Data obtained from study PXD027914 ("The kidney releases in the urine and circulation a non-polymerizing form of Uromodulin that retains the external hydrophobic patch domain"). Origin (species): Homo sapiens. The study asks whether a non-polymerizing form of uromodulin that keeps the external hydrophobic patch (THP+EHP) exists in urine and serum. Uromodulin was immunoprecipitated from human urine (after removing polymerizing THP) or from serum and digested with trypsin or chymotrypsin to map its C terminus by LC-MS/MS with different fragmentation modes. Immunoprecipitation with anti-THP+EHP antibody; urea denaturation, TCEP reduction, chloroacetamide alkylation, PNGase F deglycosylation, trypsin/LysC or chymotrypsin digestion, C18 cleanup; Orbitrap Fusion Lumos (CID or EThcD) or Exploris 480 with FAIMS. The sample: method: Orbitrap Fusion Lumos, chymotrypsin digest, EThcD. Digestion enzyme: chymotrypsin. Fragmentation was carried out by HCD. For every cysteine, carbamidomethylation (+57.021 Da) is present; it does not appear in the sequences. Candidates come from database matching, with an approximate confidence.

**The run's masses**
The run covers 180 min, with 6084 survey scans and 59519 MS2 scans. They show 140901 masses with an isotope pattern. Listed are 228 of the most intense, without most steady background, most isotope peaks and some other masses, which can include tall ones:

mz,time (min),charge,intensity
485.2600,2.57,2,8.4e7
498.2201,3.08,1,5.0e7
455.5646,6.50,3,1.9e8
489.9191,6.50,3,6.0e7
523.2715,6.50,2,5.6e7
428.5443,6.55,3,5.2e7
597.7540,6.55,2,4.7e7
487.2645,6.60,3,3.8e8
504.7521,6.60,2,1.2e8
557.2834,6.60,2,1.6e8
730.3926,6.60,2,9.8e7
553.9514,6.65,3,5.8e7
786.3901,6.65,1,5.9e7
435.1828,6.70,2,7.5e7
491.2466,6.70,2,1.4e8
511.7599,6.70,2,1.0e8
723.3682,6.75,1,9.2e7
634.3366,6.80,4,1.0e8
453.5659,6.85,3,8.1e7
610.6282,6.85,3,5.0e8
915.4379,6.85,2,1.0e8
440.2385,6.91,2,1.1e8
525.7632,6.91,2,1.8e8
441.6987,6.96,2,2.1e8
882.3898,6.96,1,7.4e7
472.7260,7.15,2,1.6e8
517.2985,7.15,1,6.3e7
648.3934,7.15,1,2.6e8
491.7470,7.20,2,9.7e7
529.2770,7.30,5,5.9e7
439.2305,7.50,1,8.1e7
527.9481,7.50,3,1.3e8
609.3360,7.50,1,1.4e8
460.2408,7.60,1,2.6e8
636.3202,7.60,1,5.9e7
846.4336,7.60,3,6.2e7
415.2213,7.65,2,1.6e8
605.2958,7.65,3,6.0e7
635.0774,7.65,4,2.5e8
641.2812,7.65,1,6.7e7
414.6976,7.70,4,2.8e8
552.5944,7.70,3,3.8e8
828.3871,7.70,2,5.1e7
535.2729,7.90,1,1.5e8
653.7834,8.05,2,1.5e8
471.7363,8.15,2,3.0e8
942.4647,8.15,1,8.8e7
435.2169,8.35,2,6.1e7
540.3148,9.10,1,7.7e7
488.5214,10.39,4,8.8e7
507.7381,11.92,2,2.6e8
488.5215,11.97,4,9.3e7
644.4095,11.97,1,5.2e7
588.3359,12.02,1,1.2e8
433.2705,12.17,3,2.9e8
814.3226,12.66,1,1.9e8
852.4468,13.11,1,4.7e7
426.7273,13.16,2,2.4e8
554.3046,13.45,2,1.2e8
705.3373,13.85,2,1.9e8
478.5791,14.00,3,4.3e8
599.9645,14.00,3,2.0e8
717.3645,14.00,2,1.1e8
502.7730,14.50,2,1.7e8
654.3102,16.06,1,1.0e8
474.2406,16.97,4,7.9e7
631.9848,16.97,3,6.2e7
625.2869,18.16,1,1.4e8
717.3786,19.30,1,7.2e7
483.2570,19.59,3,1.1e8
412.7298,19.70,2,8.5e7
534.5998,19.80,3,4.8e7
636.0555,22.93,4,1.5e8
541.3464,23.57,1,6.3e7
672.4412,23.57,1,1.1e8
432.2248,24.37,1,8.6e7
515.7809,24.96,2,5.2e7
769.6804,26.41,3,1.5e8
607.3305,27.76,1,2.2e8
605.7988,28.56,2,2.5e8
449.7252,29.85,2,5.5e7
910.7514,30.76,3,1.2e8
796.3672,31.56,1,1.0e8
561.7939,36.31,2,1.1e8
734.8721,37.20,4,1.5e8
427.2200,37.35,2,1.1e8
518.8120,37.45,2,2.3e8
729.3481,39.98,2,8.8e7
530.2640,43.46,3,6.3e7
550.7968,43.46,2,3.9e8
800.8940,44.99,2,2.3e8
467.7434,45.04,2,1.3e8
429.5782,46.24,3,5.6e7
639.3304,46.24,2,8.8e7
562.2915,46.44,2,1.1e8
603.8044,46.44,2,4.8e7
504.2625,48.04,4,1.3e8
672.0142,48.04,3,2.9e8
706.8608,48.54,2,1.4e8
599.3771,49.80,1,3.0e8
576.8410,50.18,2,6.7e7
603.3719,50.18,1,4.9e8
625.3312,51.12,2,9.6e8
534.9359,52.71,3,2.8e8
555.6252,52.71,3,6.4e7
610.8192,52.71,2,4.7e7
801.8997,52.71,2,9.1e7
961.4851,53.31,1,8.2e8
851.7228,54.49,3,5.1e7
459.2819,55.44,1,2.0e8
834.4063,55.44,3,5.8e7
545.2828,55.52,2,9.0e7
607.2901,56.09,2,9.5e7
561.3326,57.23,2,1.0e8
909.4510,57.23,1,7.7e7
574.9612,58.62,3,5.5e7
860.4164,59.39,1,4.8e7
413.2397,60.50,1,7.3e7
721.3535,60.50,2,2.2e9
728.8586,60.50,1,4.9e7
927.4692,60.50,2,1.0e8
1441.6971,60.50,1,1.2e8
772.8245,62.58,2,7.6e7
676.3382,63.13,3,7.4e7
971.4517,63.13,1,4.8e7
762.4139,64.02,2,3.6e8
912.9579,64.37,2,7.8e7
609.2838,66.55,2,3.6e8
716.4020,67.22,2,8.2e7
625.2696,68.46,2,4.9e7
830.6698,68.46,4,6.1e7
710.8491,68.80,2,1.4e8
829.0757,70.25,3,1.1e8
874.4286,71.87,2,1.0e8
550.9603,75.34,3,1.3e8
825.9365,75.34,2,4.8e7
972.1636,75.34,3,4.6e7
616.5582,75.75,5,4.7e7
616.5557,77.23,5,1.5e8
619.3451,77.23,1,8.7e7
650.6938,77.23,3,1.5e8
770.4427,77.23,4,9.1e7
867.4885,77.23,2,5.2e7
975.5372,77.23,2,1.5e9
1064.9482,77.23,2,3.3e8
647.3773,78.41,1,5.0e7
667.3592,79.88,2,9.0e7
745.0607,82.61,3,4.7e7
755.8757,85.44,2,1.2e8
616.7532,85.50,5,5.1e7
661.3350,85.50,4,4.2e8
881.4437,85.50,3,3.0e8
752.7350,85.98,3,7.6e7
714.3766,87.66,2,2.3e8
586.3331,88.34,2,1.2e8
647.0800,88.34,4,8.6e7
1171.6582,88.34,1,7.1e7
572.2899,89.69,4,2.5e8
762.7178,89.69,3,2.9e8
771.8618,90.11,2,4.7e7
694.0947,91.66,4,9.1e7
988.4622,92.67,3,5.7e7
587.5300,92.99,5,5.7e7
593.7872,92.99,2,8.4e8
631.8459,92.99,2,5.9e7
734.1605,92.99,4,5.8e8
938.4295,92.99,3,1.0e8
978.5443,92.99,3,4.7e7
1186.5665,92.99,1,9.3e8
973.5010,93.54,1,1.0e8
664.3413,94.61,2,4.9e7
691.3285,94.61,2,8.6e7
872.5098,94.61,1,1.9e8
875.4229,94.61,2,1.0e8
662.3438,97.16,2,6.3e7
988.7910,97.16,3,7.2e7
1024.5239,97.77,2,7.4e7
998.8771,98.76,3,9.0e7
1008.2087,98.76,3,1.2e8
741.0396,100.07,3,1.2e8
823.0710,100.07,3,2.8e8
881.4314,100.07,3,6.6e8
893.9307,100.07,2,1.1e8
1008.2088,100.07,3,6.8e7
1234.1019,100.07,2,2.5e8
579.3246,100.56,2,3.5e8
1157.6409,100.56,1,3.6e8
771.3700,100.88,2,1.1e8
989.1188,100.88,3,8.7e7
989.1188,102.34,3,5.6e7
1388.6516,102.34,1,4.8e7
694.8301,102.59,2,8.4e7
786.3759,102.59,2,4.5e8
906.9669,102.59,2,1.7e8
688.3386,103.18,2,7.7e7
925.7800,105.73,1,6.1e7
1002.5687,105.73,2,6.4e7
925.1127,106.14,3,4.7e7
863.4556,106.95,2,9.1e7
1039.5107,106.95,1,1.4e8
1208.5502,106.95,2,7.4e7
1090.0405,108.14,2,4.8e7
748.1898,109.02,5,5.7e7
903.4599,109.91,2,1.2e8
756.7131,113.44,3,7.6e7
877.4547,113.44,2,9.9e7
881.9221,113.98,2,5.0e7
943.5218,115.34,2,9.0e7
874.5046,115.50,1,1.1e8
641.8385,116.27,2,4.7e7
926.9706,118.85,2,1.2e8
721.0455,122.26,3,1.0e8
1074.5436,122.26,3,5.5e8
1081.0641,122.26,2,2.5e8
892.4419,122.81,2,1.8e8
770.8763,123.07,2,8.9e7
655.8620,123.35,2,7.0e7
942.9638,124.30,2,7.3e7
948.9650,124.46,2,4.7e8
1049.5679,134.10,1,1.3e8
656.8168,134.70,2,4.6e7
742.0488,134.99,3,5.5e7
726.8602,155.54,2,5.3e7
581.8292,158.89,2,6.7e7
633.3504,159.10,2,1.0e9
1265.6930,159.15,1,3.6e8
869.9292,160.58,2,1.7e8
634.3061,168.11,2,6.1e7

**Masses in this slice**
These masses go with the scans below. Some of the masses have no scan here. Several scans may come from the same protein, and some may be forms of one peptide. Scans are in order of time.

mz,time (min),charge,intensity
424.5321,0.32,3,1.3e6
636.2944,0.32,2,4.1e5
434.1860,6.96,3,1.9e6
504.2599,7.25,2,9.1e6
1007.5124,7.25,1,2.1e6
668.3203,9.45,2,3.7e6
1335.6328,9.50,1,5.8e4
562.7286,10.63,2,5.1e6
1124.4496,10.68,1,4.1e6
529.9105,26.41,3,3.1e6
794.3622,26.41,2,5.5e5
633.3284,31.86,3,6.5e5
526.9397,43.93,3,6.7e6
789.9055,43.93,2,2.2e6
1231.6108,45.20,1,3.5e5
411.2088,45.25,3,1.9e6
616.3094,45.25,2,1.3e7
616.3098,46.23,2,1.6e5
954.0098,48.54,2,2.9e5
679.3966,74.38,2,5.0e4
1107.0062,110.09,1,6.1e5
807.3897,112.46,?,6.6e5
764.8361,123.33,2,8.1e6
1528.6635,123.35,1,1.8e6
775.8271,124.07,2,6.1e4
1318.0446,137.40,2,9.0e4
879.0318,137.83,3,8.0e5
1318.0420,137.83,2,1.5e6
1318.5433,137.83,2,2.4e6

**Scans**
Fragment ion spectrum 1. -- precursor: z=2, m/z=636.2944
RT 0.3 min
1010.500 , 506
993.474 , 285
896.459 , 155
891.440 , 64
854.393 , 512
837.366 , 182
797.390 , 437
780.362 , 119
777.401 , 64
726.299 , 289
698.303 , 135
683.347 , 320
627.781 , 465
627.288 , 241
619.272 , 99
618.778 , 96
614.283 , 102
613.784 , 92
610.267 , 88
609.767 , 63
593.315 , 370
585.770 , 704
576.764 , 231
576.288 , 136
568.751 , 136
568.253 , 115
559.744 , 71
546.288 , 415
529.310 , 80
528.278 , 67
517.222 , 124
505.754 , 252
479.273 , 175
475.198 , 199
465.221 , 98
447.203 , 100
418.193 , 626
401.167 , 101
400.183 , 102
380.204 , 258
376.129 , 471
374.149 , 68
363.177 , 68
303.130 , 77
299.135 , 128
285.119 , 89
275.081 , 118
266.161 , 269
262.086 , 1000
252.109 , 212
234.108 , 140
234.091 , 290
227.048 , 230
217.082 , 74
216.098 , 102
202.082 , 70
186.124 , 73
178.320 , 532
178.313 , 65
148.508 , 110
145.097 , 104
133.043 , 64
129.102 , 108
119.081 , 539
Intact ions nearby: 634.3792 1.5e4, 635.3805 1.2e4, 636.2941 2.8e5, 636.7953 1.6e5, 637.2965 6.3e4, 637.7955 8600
Peak labels:
y2 234.108
y4 418.193
y5 546.288
y6 683.347
y7 797.390
y8 896.459
y9 1010.500
y9^2 505.754
y10^2 585.770
b2 262.086
b3 376.129
b4 475.198
b6 726.299
b7 854.393
b10^2 576.764
y2-H2O 216.098
y2-NH3 217.082
y3-H2O 303.130
y4-H2O 400.183
y4-NH3 401.167
y5-H2O 528.278
y7-NH3 780.362
y9-NH3 993.474
b7-NH3 837.366
b10-NH3^2 568.253
a2 234.091
a4 447.203
a6 698.303
parent-H2O^2 627.288
parent-NH3^2 627.781
internal-SN 202.082
internal-NH 252.109
internal-HK 266.161
internal-CN 275.081
internal-PSN 299.135
internal-CNV 374.149
internal-NHK 380.204
internal-NVNH 465.221
internal-VNHK 479.273
C(cam) immonium 133.043
b10-NH3^2 isotope 568.751
Suggested sequence: TCNVNHKPSNT (99%)

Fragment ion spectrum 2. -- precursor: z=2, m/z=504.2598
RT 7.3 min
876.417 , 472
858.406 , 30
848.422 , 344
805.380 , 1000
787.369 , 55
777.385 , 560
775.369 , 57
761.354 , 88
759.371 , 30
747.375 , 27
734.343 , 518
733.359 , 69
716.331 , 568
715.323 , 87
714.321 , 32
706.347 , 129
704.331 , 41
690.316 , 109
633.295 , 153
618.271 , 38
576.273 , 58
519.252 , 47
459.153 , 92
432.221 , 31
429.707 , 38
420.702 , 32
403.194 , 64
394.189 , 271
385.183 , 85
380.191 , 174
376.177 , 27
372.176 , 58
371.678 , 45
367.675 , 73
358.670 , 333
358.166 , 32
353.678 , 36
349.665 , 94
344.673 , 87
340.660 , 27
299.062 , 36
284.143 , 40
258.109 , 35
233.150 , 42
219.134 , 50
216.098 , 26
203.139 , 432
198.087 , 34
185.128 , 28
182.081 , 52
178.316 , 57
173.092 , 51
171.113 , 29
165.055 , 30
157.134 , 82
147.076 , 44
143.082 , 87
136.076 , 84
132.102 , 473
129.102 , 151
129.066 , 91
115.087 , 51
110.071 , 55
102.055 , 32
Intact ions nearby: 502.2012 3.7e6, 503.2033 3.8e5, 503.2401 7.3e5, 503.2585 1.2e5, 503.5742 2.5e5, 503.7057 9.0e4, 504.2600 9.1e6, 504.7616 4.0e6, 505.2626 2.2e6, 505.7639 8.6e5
Peak labels:
y1 132.102
y2 203.139
b4 432.221
b5 519.252
b6 576.273
b7 633.295
b8 734.343
b8^2 367.675
b9 805.380
b9^2 403.194
b10 876.417
y2-H2O 185.128
b8-H2O 716.331
b8-H2O^2 358.670
b9-H2O 787.369
b9-H2O^2 394.189
b10-H2O 858.406
b10-H2O^2 429.707
a8 706.347
a9 777.385
a10 848.422
internal-AA-CO 115.087
internal-AA 143.082
internal-TA 173.092
internal-GGT-H2O 198.087
internal-GGT 216.098
Suggested sequence: SRSTSGGTAAL (99%)

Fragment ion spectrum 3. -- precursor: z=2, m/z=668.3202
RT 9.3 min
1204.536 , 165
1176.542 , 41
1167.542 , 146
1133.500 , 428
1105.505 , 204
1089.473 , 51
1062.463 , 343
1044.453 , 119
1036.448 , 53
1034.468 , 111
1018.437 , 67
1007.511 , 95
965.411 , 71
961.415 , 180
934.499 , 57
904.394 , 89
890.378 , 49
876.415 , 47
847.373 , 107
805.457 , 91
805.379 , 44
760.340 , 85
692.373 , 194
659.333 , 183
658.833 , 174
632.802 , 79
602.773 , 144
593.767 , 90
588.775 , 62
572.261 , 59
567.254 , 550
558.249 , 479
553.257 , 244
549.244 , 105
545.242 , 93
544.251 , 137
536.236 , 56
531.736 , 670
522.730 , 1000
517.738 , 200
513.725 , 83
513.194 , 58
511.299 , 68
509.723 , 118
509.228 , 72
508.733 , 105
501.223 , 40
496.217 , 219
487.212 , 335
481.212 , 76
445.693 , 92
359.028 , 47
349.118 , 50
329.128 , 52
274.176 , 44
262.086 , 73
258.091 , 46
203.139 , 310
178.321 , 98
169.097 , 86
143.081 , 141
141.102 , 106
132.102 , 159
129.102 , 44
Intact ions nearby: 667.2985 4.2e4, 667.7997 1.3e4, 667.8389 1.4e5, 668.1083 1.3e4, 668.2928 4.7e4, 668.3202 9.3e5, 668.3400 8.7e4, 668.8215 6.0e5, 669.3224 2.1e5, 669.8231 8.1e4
Compared with scan 2, this peptide measures about 328.12 Da heavier. The peaks in common include that scan's y1 and y2. Shifted by that mass: that scan's b4 to 760.340 (b7 here), b5 to 847.373 (b8 here), b6 to 904.394 (b9 here), b7 to 961.415 (b10 here), b8 to 1062.463 (b11 here).
Peak labels:
y1 132.102
y2 203.139
y3 274.176
y11 1007.511
y12 1167.542
y13^2 632.802
b2 169.097
b3 329.128
b5 572.261
b7 760.340
b8 847.373
b9 904.394
b10 961.415
b10^2 481.212
b11 1062.463
b11^2 531.736
b12 1133.500
b12^2 567.254
b13 1204.536
b13^2 602.773
y8-H2O 659.333
b11-H2O 1044.453
b11-H2O^2 522.730
b12-H2O^2 558.249
b13-H2O^2 593.767
a2 141.102
a11 1034.468
a12 1105.505
a13 1176.542
internal-AA 143.081
internal-PC 258.091
internal-PCSR 501.223
Suggested sequence: APCSRSTSGGTAAL (99%)

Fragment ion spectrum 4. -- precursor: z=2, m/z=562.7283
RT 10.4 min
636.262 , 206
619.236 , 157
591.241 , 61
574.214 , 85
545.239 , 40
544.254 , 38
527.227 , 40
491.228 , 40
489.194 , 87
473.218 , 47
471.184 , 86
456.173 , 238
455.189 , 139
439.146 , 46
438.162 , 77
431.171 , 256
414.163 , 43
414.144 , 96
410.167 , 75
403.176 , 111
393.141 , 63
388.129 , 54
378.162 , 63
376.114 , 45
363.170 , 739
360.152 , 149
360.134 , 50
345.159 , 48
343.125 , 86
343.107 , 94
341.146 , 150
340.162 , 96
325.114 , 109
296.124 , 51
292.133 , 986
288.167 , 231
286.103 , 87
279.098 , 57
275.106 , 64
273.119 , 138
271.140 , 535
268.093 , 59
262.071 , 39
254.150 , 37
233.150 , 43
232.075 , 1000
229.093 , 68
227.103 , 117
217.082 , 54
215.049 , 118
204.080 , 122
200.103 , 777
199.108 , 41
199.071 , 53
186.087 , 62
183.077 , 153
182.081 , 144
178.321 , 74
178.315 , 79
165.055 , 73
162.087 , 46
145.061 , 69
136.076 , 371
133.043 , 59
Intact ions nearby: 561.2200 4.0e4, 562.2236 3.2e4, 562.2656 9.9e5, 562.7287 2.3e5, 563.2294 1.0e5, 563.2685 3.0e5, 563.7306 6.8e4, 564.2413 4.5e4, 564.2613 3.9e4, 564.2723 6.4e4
Peak labels:
y1 182.081
y2 296.124
y3 410.167
y5 636.262
b2 217.082
b5 489.194
y2-NH3 279.098
y3-NH3 393.141
y5-NH3 619.236
b2-H2O 199.071
b3-H2O 286.103
b4-H2O 343.125
b5-H2O 471.184
Y immonium 136.076
Suggested sequence: ESSGQPENNY (99%)

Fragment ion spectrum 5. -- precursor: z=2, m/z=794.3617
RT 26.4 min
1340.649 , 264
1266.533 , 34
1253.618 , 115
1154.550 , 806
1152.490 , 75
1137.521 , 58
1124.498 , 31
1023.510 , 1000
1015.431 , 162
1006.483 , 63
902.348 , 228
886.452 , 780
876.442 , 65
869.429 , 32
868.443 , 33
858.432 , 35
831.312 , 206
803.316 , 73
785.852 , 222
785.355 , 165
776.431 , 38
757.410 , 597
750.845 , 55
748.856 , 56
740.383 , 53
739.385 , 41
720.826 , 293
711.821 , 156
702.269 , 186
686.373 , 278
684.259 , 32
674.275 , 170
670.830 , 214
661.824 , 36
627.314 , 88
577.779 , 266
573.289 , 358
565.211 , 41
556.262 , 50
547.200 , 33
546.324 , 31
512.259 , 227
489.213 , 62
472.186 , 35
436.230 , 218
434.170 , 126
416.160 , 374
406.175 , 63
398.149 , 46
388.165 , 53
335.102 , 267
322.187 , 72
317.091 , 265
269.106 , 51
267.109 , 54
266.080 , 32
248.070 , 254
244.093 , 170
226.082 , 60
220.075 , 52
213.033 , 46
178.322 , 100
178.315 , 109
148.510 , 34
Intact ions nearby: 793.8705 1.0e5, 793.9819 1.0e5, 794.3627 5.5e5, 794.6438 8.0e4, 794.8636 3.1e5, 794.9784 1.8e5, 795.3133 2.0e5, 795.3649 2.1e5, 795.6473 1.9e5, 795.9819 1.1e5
Peak labels:
y2 322.187
y3 436.230
y4 573.289
y5 686.373
y6 757.410
y7 886.452
y8 1023.510
y8^2 512.259
y9 1154.550
y9^2 577.779
y10 1253.618
y10^2 627.314
y11 1340.649
y11^2 670.830
y12^2 750.845
b2 248.070
b3 335.102
b4 434.170
b5 565.211
b6 702.269
b7 831.312
b7^2 416.160
b8 902.348
b9 1015.431
b10 1152.490
b11 1266.533
b12^2 711.821
y4-NH3 556.262
y6-NH3 740.383
y7-H2O 868.443
y7-NH3 869.429
y8-NH3 1006.483
y9-NH3 1137.521
y11-H2O^2 661.824
b3-H2O 317.091
b5-H2O 547.200
b6-H2O 684.259
a2 220.075
a4 406.175
a6 674.275
a7 803.316
a10 1124.498
parent-H2O^2 785.355
parent-NH3^2 785.852
internal-HE 267.109
internal-MH 269.106
internal-MHE 398.149
Suggested sequence: SCSVMHEALHNRF (99%)

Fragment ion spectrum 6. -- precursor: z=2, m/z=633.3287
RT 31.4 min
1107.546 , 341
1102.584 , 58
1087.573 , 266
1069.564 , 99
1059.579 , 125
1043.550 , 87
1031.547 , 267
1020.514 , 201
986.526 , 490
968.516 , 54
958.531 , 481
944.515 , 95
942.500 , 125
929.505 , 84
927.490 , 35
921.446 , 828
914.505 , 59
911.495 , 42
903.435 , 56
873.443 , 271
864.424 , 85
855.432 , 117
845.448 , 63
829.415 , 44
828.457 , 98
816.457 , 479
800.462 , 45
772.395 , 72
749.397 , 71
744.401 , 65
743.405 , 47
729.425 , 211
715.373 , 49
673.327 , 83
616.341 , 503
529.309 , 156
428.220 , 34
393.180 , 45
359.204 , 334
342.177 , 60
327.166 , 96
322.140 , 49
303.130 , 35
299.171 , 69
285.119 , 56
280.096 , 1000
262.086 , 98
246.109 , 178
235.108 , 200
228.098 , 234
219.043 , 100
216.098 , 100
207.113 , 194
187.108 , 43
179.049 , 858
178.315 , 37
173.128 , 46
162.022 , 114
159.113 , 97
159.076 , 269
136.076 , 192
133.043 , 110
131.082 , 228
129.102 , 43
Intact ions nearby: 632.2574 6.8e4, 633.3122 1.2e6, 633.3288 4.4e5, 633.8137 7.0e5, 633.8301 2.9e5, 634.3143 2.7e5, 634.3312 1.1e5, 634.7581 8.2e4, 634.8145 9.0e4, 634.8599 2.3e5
Peak labels:
y7 816.457
y8 944.515
y9 1031.547
b2 235.108
b3 322.140
b9 1020.514
y8-NH3 927.490
a2 207.113
Suggested sequence: FSSQDVLRSNL (85%)

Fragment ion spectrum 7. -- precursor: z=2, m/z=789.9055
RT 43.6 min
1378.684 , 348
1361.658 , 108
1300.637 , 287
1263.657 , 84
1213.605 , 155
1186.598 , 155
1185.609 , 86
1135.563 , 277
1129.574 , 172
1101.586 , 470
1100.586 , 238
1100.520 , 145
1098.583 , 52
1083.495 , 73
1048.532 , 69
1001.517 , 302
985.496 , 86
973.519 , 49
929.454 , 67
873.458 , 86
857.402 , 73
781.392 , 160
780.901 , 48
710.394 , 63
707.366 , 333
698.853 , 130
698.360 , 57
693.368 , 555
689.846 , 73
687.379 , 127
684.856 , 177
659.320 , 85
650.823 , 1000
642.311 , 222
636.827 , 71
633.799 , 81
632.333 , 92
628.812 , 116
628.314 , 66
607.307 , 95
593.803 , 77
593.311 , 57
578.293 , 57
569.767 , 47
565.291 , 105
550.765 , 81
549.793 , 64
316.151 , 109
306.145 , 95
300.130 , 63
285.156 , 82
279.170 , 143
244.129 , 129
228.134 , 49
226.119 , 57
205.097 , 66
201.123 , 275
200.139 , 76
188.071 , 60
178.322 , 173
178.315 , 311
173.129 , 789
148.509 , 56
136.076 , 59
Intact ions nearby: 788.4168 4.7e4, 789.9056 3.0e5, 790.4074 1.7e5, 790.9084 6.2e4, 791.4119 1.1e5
Peak labels:
y2 279.170
y5 578.293
y8 1048.532
y9 1135.563
y10 1263.657
y10^2 632.333
y11 1378.684
y11^2 689.846
b2 201.123
b3 316.151
b6 687.379
b7 873.458
b8 1001.517
b9 1129.574
b9^2 565.291
b10 1186.598
b10^2 593.803
b11 1300.637
b11^2 650.823
b12^2 707.366
y11-NH3 1361.658
b11-NH3^2 642.311
b12-H2O^2 698.360
b12-NH3^2 698.853
a2 173.129
a8 973.519
a9 1101.586
parent-H2O^2 780.901
parent-NH3^2 781.392
internal-NI-CO 200.139
internal-NI 228.134
internal-DK 244.129
internal-GNI 285.156
internal-QGN 300.130
Suggested sequence: TVDKSRWQQGNIF (99%)

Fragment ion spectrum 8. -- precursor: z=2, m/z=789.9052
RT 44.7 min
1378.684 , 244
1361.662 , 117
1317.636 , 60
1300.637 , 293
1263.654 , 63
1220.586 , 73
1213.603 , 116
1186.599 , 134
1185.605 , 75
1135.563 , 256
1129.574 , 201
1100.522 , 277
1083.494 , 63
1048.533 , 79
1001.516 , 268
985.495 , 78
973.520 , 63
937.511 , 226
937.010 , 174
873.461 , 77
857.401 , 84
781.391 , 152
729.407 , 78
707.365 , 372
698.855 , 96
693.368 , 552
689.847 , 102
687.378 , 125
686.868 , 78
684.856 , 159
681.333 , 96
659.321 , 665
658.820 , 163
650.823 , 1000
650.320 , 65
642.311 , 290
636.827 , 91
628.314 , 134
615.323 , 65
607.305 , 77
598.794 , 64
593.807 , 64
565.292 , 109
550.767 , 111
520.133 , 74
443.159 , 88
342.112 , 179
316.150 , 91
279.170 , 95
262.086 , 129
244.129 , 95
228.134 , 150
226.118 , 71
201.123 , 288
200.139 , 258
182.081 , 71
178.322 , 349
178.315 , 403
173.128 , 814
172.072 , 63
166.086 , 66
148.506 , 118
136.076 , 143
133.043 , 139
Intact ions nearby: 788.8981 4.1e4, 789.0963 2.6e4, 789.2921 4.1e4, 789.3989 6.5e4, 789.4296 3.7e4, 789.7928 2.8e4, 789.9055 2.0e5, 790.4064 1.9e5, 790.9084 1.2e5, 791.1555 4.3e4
Same precursor as scan 7. Recurring here: scan 7's b11^2, b12^2, y2, y8, y9, y10, y11 and y11^2.
Peak labels:
y1 166.086
y2 279.170
y8 1048.533
y9 1135.563
y10 1263.654
y11 1378.684
y11^2 689.847
b2 201.123
b3 316.150
b6 687.378
b7 873.461
b8 1001.516
b9 1129.574
b9^2 565.292
b10 1186.599
b10^2 593.807
b11 1300.637
b11^2 650.823
b12^2 707.365
y11-NH3 1361.662
y11-NH3^2 681.333
b11-NH3^2 642.311
b12-NH3^2 698.855
a2 173.128
a8 973.520
parent-NH3^2 781.391
internal-GN 172.072
internal-NI-CO 200.139
internal-NI 228.134
internal-DK 244.129
Suggested sequence: TVDKSRWQQGNIF (99%)

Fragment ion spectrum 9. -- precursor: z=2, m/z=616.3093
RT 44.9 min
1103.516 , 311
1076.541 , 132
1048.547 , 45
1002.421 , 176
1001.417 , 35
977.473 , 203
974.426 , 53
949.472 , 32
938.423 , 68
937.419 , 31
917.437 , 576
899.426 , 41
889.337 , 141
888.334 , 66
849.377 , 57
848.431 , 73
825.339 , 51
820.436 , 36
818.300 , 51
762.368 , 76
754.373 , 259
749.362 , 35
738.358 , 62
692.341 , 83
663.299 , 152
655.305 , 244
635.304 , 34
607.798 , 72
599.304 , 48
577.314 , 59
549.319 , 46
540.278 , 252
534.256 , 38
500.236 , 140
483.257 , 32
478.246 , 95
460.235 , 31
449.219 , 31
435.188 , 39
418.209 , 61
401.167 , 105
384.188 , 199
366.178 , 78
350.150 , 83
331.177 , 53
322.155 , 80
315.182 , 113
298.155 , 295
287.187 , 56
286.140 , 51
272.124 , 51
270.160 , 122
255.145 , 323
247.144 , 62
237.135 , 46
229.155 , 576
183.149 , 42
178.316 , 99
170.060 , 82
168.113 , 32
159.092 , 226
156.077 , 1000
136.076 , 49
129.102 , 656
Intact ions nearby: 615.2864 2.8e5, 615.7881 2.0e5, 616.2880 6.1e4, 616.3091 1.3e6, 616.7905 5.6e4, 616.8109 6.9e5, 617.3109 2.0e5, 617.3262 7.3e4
Peak labels:
y1 156.077
y2 255.145
y3 384.188
y4 483.257
y5 540.278
y6 655.305
y7 754.373
y8 917.437
y9 1103.516
b2 315.182
b3 478.246
b4 577.314
b5 692.341
b6 749.362
b7 848.431
b8 977.473
b9 1076.541
y2-H2O 237.135
y3-H2O 366.178
y8-H2O 899.426
b2-NH3 298.155
b3-H2O 460.235
a2 287.187
a4 549.319
a7 820.436
a9 1048.547
parent-NH3^2 607.798
internal-VDG 272.124
internal-GVE 286.140
internal-WY-CO 322.155
internal-WY 350.150
internal-DGVE 401.167
internal-YVDG 435.188
internal-WYV 449.219
Y immonium 136.076
W immonium 159.092
Suggested sequence: KWYVDGVEVH (99%)

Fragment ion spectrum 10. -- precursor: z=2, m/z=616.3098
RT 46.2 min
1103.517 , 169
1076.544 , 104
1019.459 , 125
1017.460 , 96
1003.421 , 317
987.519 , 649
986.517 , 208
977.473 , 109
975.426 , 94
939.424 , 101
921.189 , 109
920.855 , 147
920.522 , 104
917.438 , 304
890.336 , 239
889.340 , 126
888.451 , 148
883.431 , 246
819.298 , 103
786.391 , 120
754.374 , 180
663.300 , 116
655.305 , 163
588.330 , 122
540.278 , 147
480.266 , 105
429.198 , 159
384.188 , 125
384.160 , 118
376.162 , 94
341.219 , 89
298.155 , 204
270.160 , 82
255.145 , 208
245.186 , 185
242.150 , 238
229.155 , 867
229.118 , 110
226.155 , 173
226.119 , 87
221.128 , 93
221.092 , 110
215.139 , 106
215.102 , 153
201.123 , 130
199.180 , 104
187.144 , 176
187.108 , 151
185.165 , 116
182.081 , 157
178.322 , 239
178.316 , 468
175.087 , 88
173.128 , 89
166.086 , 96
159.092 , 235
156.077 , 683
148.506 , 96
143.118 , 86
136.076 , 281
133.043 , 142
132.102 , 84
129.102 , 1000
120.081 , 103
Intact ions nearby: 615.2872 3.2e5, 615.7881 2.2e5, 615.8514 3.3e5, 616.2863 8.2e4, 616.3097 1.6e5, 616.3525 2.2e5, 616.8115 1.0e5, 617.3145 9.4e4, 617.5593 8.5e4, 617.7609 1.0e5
The same precursor as scan 9. Recurring here: that scan's y1, y2, y3, y5, y6, y7, y8 and y9.
Peak labels:
y1 156.077
y2 255.145
y3 384.188
y5 540.278
y6 655.305
y7 754.374
y8 917.438
y9 1103.517
b8 977.473
b9 1076.544
b2-NH3 298.155
Y immonium 136.076
W immonium 159.092
Suggested sequence: KWYVDGVEVH (99%)

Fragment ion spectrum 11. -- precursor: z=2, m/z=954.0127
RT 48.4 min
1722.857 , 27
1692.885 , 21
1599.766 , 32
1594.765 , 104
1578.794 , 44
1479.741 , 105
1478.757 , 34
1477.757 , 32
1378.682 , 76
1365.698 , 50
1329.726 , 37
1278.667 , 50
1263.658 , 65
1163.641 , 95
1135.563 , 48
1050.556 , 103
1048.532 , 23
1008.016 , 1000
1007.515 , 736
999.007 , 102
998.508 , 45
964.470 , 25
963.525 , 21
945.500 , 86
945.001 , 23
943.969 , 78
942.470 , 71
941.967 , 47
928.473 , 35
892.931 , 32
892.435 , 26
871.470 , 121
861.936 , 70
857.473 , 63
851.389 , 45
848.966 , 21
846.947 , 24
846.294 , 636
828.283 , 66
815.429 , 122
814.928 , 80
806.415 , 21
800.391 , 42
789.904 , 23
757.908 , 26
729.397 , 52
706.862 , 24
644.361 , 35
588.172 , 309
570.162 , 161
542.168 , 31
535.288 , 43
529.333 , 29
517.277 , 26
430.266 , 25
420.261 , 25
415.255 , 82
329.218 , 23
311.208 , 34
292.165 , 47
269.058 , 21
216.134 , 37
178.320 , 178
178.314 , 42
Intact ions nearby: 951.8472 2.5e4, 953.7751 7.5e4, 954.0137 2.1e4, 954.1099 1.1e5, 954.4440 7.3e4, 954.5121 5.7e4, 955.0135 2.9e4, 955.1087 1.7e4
Compared with scan 7, the neutral mass is about 328.21 Da heavier. Recurring here: scan 7's y8, y9, y10 and y11. Moved by the same mass, divided by the ion's charge: that scan's b2 to 529.333 (b5 here), b3 to 644.361 (b6 here), b8 to 1329.726 (b11 here), b9^2 to 729.397 (b12^2 here), b10^2 to 757.908 (b13^2 here).
Peak labels:
y7 892.435
y8 1048.532
y9 1135.563
y10 1263.658
y11 1378.682
y12 1477.757
y13 1578.794
y13^2 789.904
b2 216.134
b3 329.218
b4 430.266
b5 529.333
b6 644.361
b11 1329.726
b12^2 729.397
b13^2 757.908
b14^2 814.928
b15^2 871.470
b3-H2O 311.208
b14-NH3^2 806.415
parent-H2O^2 945.001
parent-NH3^2 945.500
b14^2 isotope 815.429
y12 isotope 1478.757
Suggested sequence: SKLTVDKSRWQQGNIF (99%)

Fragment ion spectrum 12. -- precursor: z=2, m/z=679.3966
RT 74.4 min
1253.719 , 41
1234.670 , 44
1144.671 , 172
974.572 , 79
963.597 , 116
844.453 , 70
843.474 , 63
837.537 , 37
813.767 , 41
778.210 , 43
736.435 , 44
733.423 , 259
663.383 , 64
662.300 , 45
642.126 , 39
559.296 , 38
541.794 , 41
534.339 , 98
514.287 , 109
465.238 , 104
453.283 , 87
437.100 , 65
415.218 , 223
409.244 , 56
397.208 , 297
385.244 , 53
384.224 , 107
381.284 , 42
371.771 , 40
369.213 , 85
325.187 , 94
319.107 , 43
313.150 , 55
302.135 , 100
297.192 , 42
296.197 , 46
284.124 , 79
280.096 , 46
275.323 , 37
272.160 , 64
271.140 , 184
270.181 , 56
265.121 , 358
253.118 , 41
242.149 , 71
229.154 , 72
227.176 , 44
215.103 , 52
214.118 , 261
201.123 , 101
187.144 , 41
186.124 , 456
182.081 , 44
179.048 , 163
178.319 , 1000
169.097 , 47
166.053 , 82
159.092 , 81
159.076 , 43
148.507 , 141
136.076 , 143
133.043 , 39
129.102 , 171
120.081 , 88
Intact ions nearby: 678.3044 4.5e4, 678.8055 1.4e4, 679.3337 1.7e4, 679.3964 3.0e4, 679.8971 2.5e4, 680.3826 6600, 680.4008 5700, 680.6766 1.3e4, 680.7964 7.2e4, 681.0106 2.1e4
Peak labels:
y1 182.081
y3 409.244
y7 733.423
y9 974.572
y11 1144.671
b2 214.118
b3 271.140
b4 384.224
y8-NH3 844.453
a2 186.124
internal-VGL 270.181
internal-PGAV 325.187
internal-PGAVK 453.283
Y immonium 136.076
Suggested sequence: NVGLIQPGAVKVY (99%)

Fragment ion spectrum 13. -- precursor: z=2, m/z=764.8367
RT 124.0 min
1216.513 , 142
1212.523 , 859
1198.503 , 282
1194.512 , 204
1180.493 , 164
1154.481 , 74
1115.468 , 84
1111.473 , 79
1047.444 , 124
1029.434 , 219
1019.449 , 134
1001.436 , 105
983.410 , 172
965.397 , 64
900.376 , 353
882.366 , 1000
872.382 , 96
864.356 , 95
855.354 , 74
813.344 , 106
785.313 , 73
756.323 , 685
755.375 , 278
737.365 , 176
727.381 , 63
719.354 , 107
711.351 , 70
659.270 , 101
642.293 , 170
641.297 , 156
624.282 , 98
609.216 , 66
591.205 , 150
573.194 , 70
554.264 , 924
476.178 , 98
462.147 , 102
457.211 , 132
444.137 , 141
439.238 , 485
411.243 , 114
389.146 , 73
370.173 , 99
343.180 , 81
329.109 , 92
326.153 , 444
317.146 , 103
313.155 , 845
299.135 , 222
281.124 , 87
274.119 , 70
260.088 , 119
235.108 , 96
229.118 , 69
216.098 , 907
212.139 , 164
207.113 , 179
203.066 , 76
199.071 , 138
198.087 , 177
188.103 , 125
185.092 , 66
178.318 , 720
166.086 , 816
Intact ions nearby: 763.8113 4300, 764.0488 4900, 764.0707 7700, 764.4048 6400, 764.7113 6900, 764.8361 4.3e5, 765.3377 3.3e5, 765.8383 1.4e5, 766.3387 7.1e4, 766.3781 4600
Peak labels:
y1 166.086
y2 313.155
y4 457.211
y6 659.270
y10 1115.468
y11 1212.523
b2 216.098
b3 317.146
b6 642.293
b7 755.375
b12 1216.513
y11-H2O 1194.512
b2-H2O 198.087
b2-NH3 199.071
b3-H2O 299.135
b6-H2O 624.282
b7-H2O 737.365
b11-H2O 1111.473
b12-H2O 1198.503
a2 188.103
a7 727.381
parent-NH3^2 756.323
internal-DS 203.066
internal-SF-CO 207.113
internal-LD 229.118
internal-SF 235.108
internal-SDG 260.088
internal-PPM 326.153
internal-PPML 439.238
internal-PPMLD 554.264
internal-PPMLDS 641.297
Suggested sequence: NTTPPMLDSDGSFF (99%)

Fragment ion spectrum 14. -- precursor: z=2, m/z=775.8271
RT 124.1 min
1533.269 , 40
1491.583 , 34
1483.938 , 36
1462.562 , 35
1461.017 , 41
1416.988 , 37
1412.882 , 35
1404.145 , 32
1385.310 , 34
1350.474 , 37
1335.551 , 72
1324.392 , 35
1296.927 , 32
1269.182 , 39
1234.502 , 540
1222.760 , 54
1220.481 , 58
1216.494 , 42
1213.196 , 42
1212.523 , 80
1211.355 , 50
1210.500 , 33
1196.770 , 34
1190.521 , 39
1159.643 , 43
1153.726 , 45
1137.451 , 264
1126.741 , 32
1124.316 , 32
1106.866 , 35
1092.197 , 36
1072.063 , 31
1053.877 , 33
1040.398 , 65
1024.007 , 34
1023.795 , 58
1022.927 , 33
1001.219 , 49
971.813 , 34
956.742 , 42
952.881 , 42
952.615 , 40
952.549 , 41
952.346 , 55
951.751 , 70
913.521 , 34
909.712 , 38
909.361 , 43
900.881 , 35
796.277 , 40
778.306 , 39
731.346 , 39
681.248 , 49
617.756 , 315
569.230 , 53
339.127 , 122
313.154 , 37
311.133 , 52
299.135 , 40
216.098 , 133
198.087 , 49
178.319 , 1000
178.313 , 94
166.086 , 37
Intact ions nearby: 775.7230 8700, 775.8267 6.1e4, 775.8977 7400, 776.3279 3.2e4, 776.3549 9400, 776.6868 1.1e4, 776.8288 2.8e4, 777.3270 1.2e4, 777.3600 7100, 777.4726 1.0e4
Against scan 13, the neutral mass is about 21.98 Da heavier. Shared peaks include scan 13's b2, y1 and y2. Shifted by that mass: scan 13's y6 to 681.248, y10 to 1137.451, y11 to 1234.502.
Peak labels:
y1 166.086
y2 313.154
y6 681.248
y7 796.277
y8 909.361
y9 1040.398
y10 1137.451
y11 1234.502
y12 1335.551
b2 216.098
y11-H2O 1216.494
b2-H2O 198.087
b3-H2O 299.135
b12-H2O 1220.481
Suggested sequence: NTTPPMLDSDGSFF with a sodium ion in place of a proton (+21.982 Da) (unlocalised) (90%)

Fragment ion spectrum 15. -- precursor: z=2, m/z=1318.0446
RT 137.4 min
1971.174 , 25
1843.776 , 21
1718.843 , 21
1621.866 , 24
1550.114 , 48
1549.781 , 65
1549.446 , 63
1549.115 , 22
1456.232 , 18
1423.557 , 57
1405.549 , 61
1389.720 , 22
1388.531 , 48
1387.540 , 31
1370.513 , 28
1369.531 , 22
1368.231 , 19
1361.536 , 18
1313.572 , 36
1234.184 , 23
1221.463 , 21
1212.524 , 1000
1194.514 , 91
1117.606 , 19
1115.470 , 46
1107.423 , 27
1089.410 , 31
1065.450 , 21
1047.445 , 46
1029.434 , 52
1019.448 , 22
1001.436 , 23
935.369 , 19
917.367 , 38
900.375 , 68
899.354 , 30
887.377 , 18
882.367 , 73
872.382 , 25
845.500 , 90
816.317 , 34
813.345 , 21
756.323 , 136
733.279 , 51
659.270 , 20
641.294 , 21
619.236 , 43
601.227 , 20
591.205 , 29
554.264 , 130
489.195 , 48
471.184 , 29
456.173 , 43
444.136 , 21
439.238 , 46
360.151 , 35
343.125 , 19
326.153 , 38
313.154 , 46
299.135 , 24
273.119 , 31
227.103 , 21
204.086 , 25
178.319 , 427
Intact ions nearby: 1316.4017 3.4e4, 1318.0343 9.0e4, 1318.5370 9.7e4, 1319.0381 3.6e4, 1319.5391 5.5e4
Peak labels:
y2 313.154
y6 659.270
y8 887.377
y10 1115.470
y11 1212.524
y12 1313.572
b5 489.195
b10 1107.423
b11 1221.463
b13 1423.557
y11-H2O 1194.514
b4-H2O 343.125
b5-H2O 471.184
b10-H2O 1089.410
b13-H2O 1405.549
b17-H2O 1843.776
internal-PE 227.103
internal-SGQ 273.119
internal-PPM 326.153
internal-SSGQ 360.151
internal-PPML 439.238
internal-PEN[+0.9840]N 456.173
internal-PPMLD 554.264
internal-PEN[+0.9840]NY 619.236
internal-PPMLDS 641.294
internal-PEN[+0.9840]NYN 733.279
Suggested sequence: ESSGQPEN[+0.9840]NYNTTPPMLDSDGSFF (50%); ESSGQPENN[+0.9840]YNTTPPMLDSDGSFF (35%)
The site of the modification is ambiguous.

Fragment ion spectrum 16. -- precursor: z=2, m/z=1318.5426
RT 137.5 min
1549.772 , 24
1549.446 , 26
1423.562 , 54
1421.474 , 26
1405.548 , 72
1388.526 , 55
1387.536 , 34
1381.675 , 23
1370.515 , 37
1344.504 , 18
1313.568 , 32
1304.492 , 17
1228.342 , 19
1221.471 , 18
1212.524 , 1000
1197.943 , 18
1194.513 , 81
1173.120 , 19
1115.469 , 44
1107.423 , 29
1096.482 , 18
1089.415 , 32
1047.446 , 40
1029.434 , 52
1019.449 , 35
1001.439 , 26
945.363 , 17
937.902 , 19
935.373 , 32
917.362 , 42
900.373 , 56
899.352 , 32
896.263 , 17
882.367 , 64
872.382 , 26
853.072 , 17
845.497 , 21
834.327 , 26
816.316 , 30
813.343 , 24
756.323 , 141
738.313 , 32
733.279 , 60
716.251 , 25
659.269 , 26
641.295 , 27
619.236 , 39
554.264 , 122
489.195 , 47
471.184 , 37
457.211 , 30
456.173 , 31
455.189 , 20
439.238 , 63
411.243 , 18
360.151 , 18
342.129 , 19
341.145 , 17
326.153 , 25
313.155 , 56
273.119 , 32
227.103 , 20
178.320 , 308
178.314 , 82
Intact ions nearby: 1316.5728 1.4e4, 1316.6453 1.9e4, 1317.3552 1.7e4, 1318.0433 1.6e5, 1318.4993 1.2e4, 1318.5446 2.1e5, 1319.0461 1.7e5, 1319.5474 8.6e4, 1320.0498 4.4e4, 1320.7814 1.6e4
Peak labels:
y2 313.155
y4 457.211
y6 659.269
y10 1115.469
y11 1212.524
y12 1313.568
b5 489.195
b10 1107.423
b11 1221.471
b13 1423.562
y11-H2O 1194.513
b5-H2O 471.184
b10-H2O 1089.415
b12-H2O 1304.492
b13-H2O 1405.548
internal-PE 227.103
internal-SGQ 273.119
internal-PPM 326.153
internal-PEN[+0.9840] 342.129
internal-SSGQ 360.151
internal-PPML 439.238
internal-PEN[+0.9840]N 456.173
internal-PPMLD 554.264
internal-PEN[+0.9840]NY 619.236
internal-PPMLDS 641.295
internal-PEN[+0.9840]NYN 733.279
Suggested sequence: ESSGQPEN[+0.9840]NYNTTPPMLDSDGSFF as its M+1 isotope (50%); ESSGQPENN[+0.9840]YNTTPPMLDSDGSFF as its M+1 isotope (40%)

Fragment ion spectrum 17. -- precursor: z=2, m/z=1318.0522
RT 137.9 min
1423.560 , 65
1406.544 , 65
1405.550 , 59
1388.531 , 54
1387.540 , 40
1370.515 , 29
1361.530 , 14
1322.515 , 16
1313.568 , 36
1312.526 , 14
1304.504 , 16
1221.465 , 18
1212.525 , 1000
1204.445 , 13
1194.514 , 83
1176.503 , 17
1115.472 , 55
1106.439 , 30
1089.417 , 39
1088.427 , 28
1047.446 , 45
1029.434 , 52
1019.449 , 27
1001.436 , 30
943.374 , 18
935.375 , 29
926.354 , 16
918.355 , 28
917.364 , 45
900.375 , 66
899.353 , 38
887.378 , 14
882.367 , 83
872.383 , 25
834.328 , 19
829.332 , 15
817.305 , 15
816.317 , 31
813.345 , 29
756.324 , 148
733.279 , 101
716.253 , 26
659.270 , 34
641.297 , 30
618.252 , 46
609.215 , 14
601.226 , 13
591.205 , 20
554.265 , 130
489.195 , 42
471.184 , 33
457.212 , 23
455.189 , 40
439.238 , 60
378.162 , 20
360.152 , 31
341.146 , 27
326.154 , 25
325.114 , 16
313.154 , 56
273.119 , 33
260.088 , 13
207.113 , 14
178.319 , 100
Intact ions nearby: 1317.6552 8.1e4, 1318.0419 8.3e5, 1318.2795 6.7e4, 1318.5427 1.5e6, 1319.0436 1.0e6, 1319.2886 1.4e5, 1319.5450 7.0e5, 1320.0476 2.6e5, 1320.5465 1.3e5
Against scan 13, this peptide measures about 1106.43 Da heavier. Shared peaks include that scan's y2, y4, y6, y10 and y11. Shifted by that mass: that scan's b2 to 1322.515 (b12 here), b3 to 1423.560 (b13 here).
Peak labels:
y2 313.154
y4 457.212
y6 659.270
y8 887.378
y10 1115.472
y11 1212.525
y12 1313.568
b5 489.195
b8 829.332
b9 943.374
b10 1106.439
b11 1221.465
b12 1322.515
b13 1423.560
y11-H2O 1194.514
b5-H2O 471.184
b9-NH3 926.354
b10-H2O 1088.427
b10-NH3 1089.417
b11-NH3 1204.445
b12-H2O 1304.504
b13-H2O 1405.550
b13-NH3 1406.544
internal-SDG 260.088
internal-SGQ 273.119
internal-PPM 326.154
internal-PEN 341.146
internal-SSGQ 360.152
internal-PPML 439.238
internal-PENN 455.189
internal-PPMLD 554.265
internal-PENNY 618.252
internal-PPMLDS 641.297
internal-PENNYN[+0.9840] 733.279
Suggested sequence: ESSGQPENNYN[+0.9840]TTPPMLDSDGSFF (90%)

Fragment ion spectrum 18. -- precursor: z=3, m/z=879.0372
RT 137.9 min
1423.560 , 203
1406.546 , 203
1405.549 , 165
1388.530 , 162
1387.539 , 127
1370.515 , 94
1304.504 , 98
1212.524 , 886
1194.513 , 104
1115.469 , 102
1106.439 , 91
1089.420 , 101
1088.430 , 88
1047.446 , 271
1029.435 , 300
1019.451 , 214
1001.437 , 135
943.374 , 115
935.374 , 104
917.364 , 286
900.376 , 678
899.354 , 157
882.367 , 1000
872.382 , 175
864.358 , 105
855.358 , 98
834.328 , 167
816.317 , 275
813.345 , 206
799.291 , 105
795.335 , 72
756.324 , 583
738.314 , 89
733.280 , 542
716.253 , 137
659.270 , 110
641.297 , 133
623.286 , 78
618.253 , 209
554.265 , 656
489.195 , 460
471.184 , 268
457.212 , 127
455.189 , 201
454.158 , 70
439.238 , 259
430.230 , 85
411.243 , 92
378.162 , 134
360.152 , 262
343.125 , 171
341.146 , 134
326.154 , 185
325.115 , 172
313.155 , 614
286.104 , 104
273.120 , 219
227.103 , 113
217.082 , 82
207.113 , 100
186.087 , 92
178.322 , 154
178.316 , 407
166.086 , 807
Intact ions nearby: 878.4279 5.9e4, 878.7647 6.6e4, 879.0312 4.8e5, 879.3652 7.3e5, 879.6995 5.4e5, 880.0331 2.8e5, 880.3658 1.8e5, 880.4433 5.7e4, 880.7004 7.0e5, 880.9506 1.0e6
Same neutral mass as scan 17, in a different charge state and at about the same time. Shared peaks include that scan's b9, b10, b13, y2, y4, y6, y10 and y11.
Peak labels:
y1 166.086
y2 313.155
y4 457.212
y6 659.270
y10 1115.469
y11 1212.524
b2 217.082
b5 489.195
b9 943.374
b10 1106.439
b13 1423.560
y11-H2O 1194.513
b3-H2O 286.104
b4-H2O 343.125
b5-H2O 471.184
b10-H2O 1088.430
b10-NH3 1089.420
b12-H2O 1304.504
b13-H2O 1405.549
b13-NH3 1406.546
internal-SGQ 273.120
internal-PPM 326.154
internal-PEN 341.146
internal-SSGQ 360.152
internal-PPML 439.238
internal-PENN 455.189
internal-PPMLD 554.265
internal-PENNY 618.253
internal-PPMLDS 641.297
internal-PENNYN[+0.9840] 733.280
Suggested sequence: ESSGQPENNYN[+0.9840]TTPPMLDSDGSFF (55%); ESSGQPENNYNTTPPMLDSDGSFF as its M+1 isotope (35%)
The extra dalton could be deamidation or an isotope peak.

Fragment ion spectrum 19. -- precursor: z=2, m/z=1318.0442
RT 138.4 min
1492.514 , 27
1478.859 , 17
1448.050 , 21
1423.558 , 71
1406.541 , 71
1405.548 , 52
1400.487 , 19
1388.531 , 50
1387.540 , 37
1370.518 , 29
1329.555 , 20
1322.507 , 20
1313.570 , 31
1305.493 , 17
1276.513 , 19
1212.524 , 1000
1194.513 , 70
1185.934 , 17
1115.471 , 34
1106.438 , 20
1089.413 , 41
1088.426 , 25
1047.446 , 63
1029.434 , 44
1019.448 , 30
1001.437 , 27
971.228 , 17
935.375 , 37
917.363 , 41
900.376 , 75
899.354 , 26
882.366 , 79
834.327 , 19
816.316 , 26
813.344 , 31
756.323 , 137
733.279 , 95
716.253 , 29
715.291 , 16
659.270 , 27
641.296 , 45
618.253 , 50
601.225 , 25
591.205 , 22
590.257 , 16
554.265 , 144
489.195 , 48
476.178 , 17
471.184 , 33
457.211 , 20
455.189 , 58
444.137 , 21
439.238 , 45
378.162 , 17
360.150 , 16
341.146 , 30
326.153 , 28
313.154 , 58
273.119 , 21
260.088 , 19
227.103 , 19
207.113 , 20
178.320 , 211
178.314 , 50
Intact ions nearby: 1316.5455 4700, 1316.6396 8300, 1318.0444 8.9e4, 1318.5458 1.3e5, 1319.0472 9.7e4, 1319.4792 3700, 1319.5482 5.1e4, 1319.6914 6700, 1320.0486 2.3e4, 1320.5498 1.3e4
The same precursor as scan 17 and at about the same time. Recurring here: that scan's b12, b13, y2, y4, y6, y10, y11 and y12.
Peak labels:
y2 313.154
y4 457.211
y6 659.270
y10 1115.471
y11 1212.524
y12 1313.570
b5 489.195
b7 715.291
b10 1106.438
b12 1322.507
b13 1423.558
y11-H2O 1194.513
b5-H2O 471.184
b10-H2O 1088.426
b10-NH3 1089.413
b12-NH3 1305.493
b13-H2O 1405.548
b13-NH3 1406.541
internal-PE 227.103
internal-SDG 260.088
internal-SGQ 273.119
internal-PPM 326.153
internal-PEN 341.146
internal-SSGQ 360.150
internal-PPML 439.238
internal-PENN 455.189
internal-PPMLD 554.265
internal-PENNY 618.253
internal-PPMLDS 641.296
internal-PENNYN[+0.9840] 733.279
Suggested sequence: ESSGQPENNYN[+0.9840]TTPPMLDSDGSFF (80%)

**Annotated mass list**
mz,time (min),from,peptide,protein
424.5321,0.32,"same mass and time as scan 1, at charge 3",TCNVNHKPSNT,IGHG3
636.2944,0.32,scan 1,TCNVNHKPSNT,IGHG3
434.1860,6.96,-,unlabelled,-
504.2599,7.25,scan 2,SRSTSGGTAAL,IGHG3
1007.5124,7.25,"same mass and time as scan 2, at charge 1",SRSTSGGTAAL,IGHG3
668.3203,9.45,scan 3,APCSRSTSGGTAAL,IGHG3
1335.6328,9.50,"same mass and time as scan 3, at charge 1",APCSRSTSGGTAAL,IGHG3
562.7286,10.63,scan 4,ESSGQPENNY,IGHG3
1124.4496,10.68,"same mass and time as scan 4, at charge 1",ESSGQPENNY,IGHG3
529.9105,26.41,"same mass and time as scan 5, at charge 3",SCSVMHEALHNRF,IGHG3
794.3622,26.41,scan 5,SCSVMHEALHNRF,IGHG3
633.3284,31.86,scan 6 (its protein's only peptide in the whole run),FSSQDVLRSNL,ZBTB18 (rests on one peptide)
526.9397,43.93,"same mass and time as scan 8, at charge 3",TVDKSRWQQGNIF,IGHG3
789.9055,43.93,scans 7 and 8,TVDKSRWQQGNIF,IGHG3
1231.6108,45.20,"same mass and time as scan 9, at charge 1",KWYVDGVEVH,IGHG3
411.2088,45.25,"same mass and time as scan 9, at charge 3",KWYVDGVEVH,IGHG3
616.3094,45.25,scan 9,KWYVDGVEVH,IGHG3
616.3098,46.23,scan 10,KWYVDGVEVH,IGHG3
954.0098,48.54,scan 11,SKLTVDKSRWQQGNIF,IGHG3
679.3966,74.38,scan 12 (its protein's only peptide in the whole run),NVGLIQPGAVKVY,"C3 of Bos taurus, a contaminant (rests on one peptide)"
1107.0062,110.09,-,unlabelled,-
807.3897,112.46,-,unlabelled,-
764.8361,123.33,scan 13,NTTPPMLDSDGSFF,IGHG3
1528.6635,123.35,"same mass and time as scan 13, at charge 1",NTTPPMLDSDGSFF,IGHG3
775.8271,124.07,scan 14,NTTPPMLDSDGSFF with a sodium ion in place of a proton (+21.982 Da) (unlocalised),IGHG3
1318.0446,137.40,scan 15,ESSGQPEN[+0.9840]NYNTTPPMLDSDGSFF (site uncertain),IGHG3
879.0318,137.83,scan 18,ESSGQPENNYN[+0.9840]TTPPMLDSDGSFF (uncertain),IGHG3
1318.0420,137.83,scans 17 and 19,ESSGQPENNYN[+0.9840]TTPPMLDSDGSFF,IGHG3
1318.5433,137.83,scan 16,ESSGQPEN[+0.9840]NYNTTPPMLDSDGSFF as its M+1 isotope (uncertain),IGHG3

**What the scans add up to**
- Scans 1, 2, 3, 4, 5, 7, 8, 9, 10, 11, 13, 14, 15, 16, 17 and 18: 10 peptides of Immunoglobulin heavy constant gamma 3 (IGHG3, P01860). These scans cover residues 12-25, 82-92, 206-215, 312-335 and 338-366 of its 446 residues. Scan 19 may belong here too.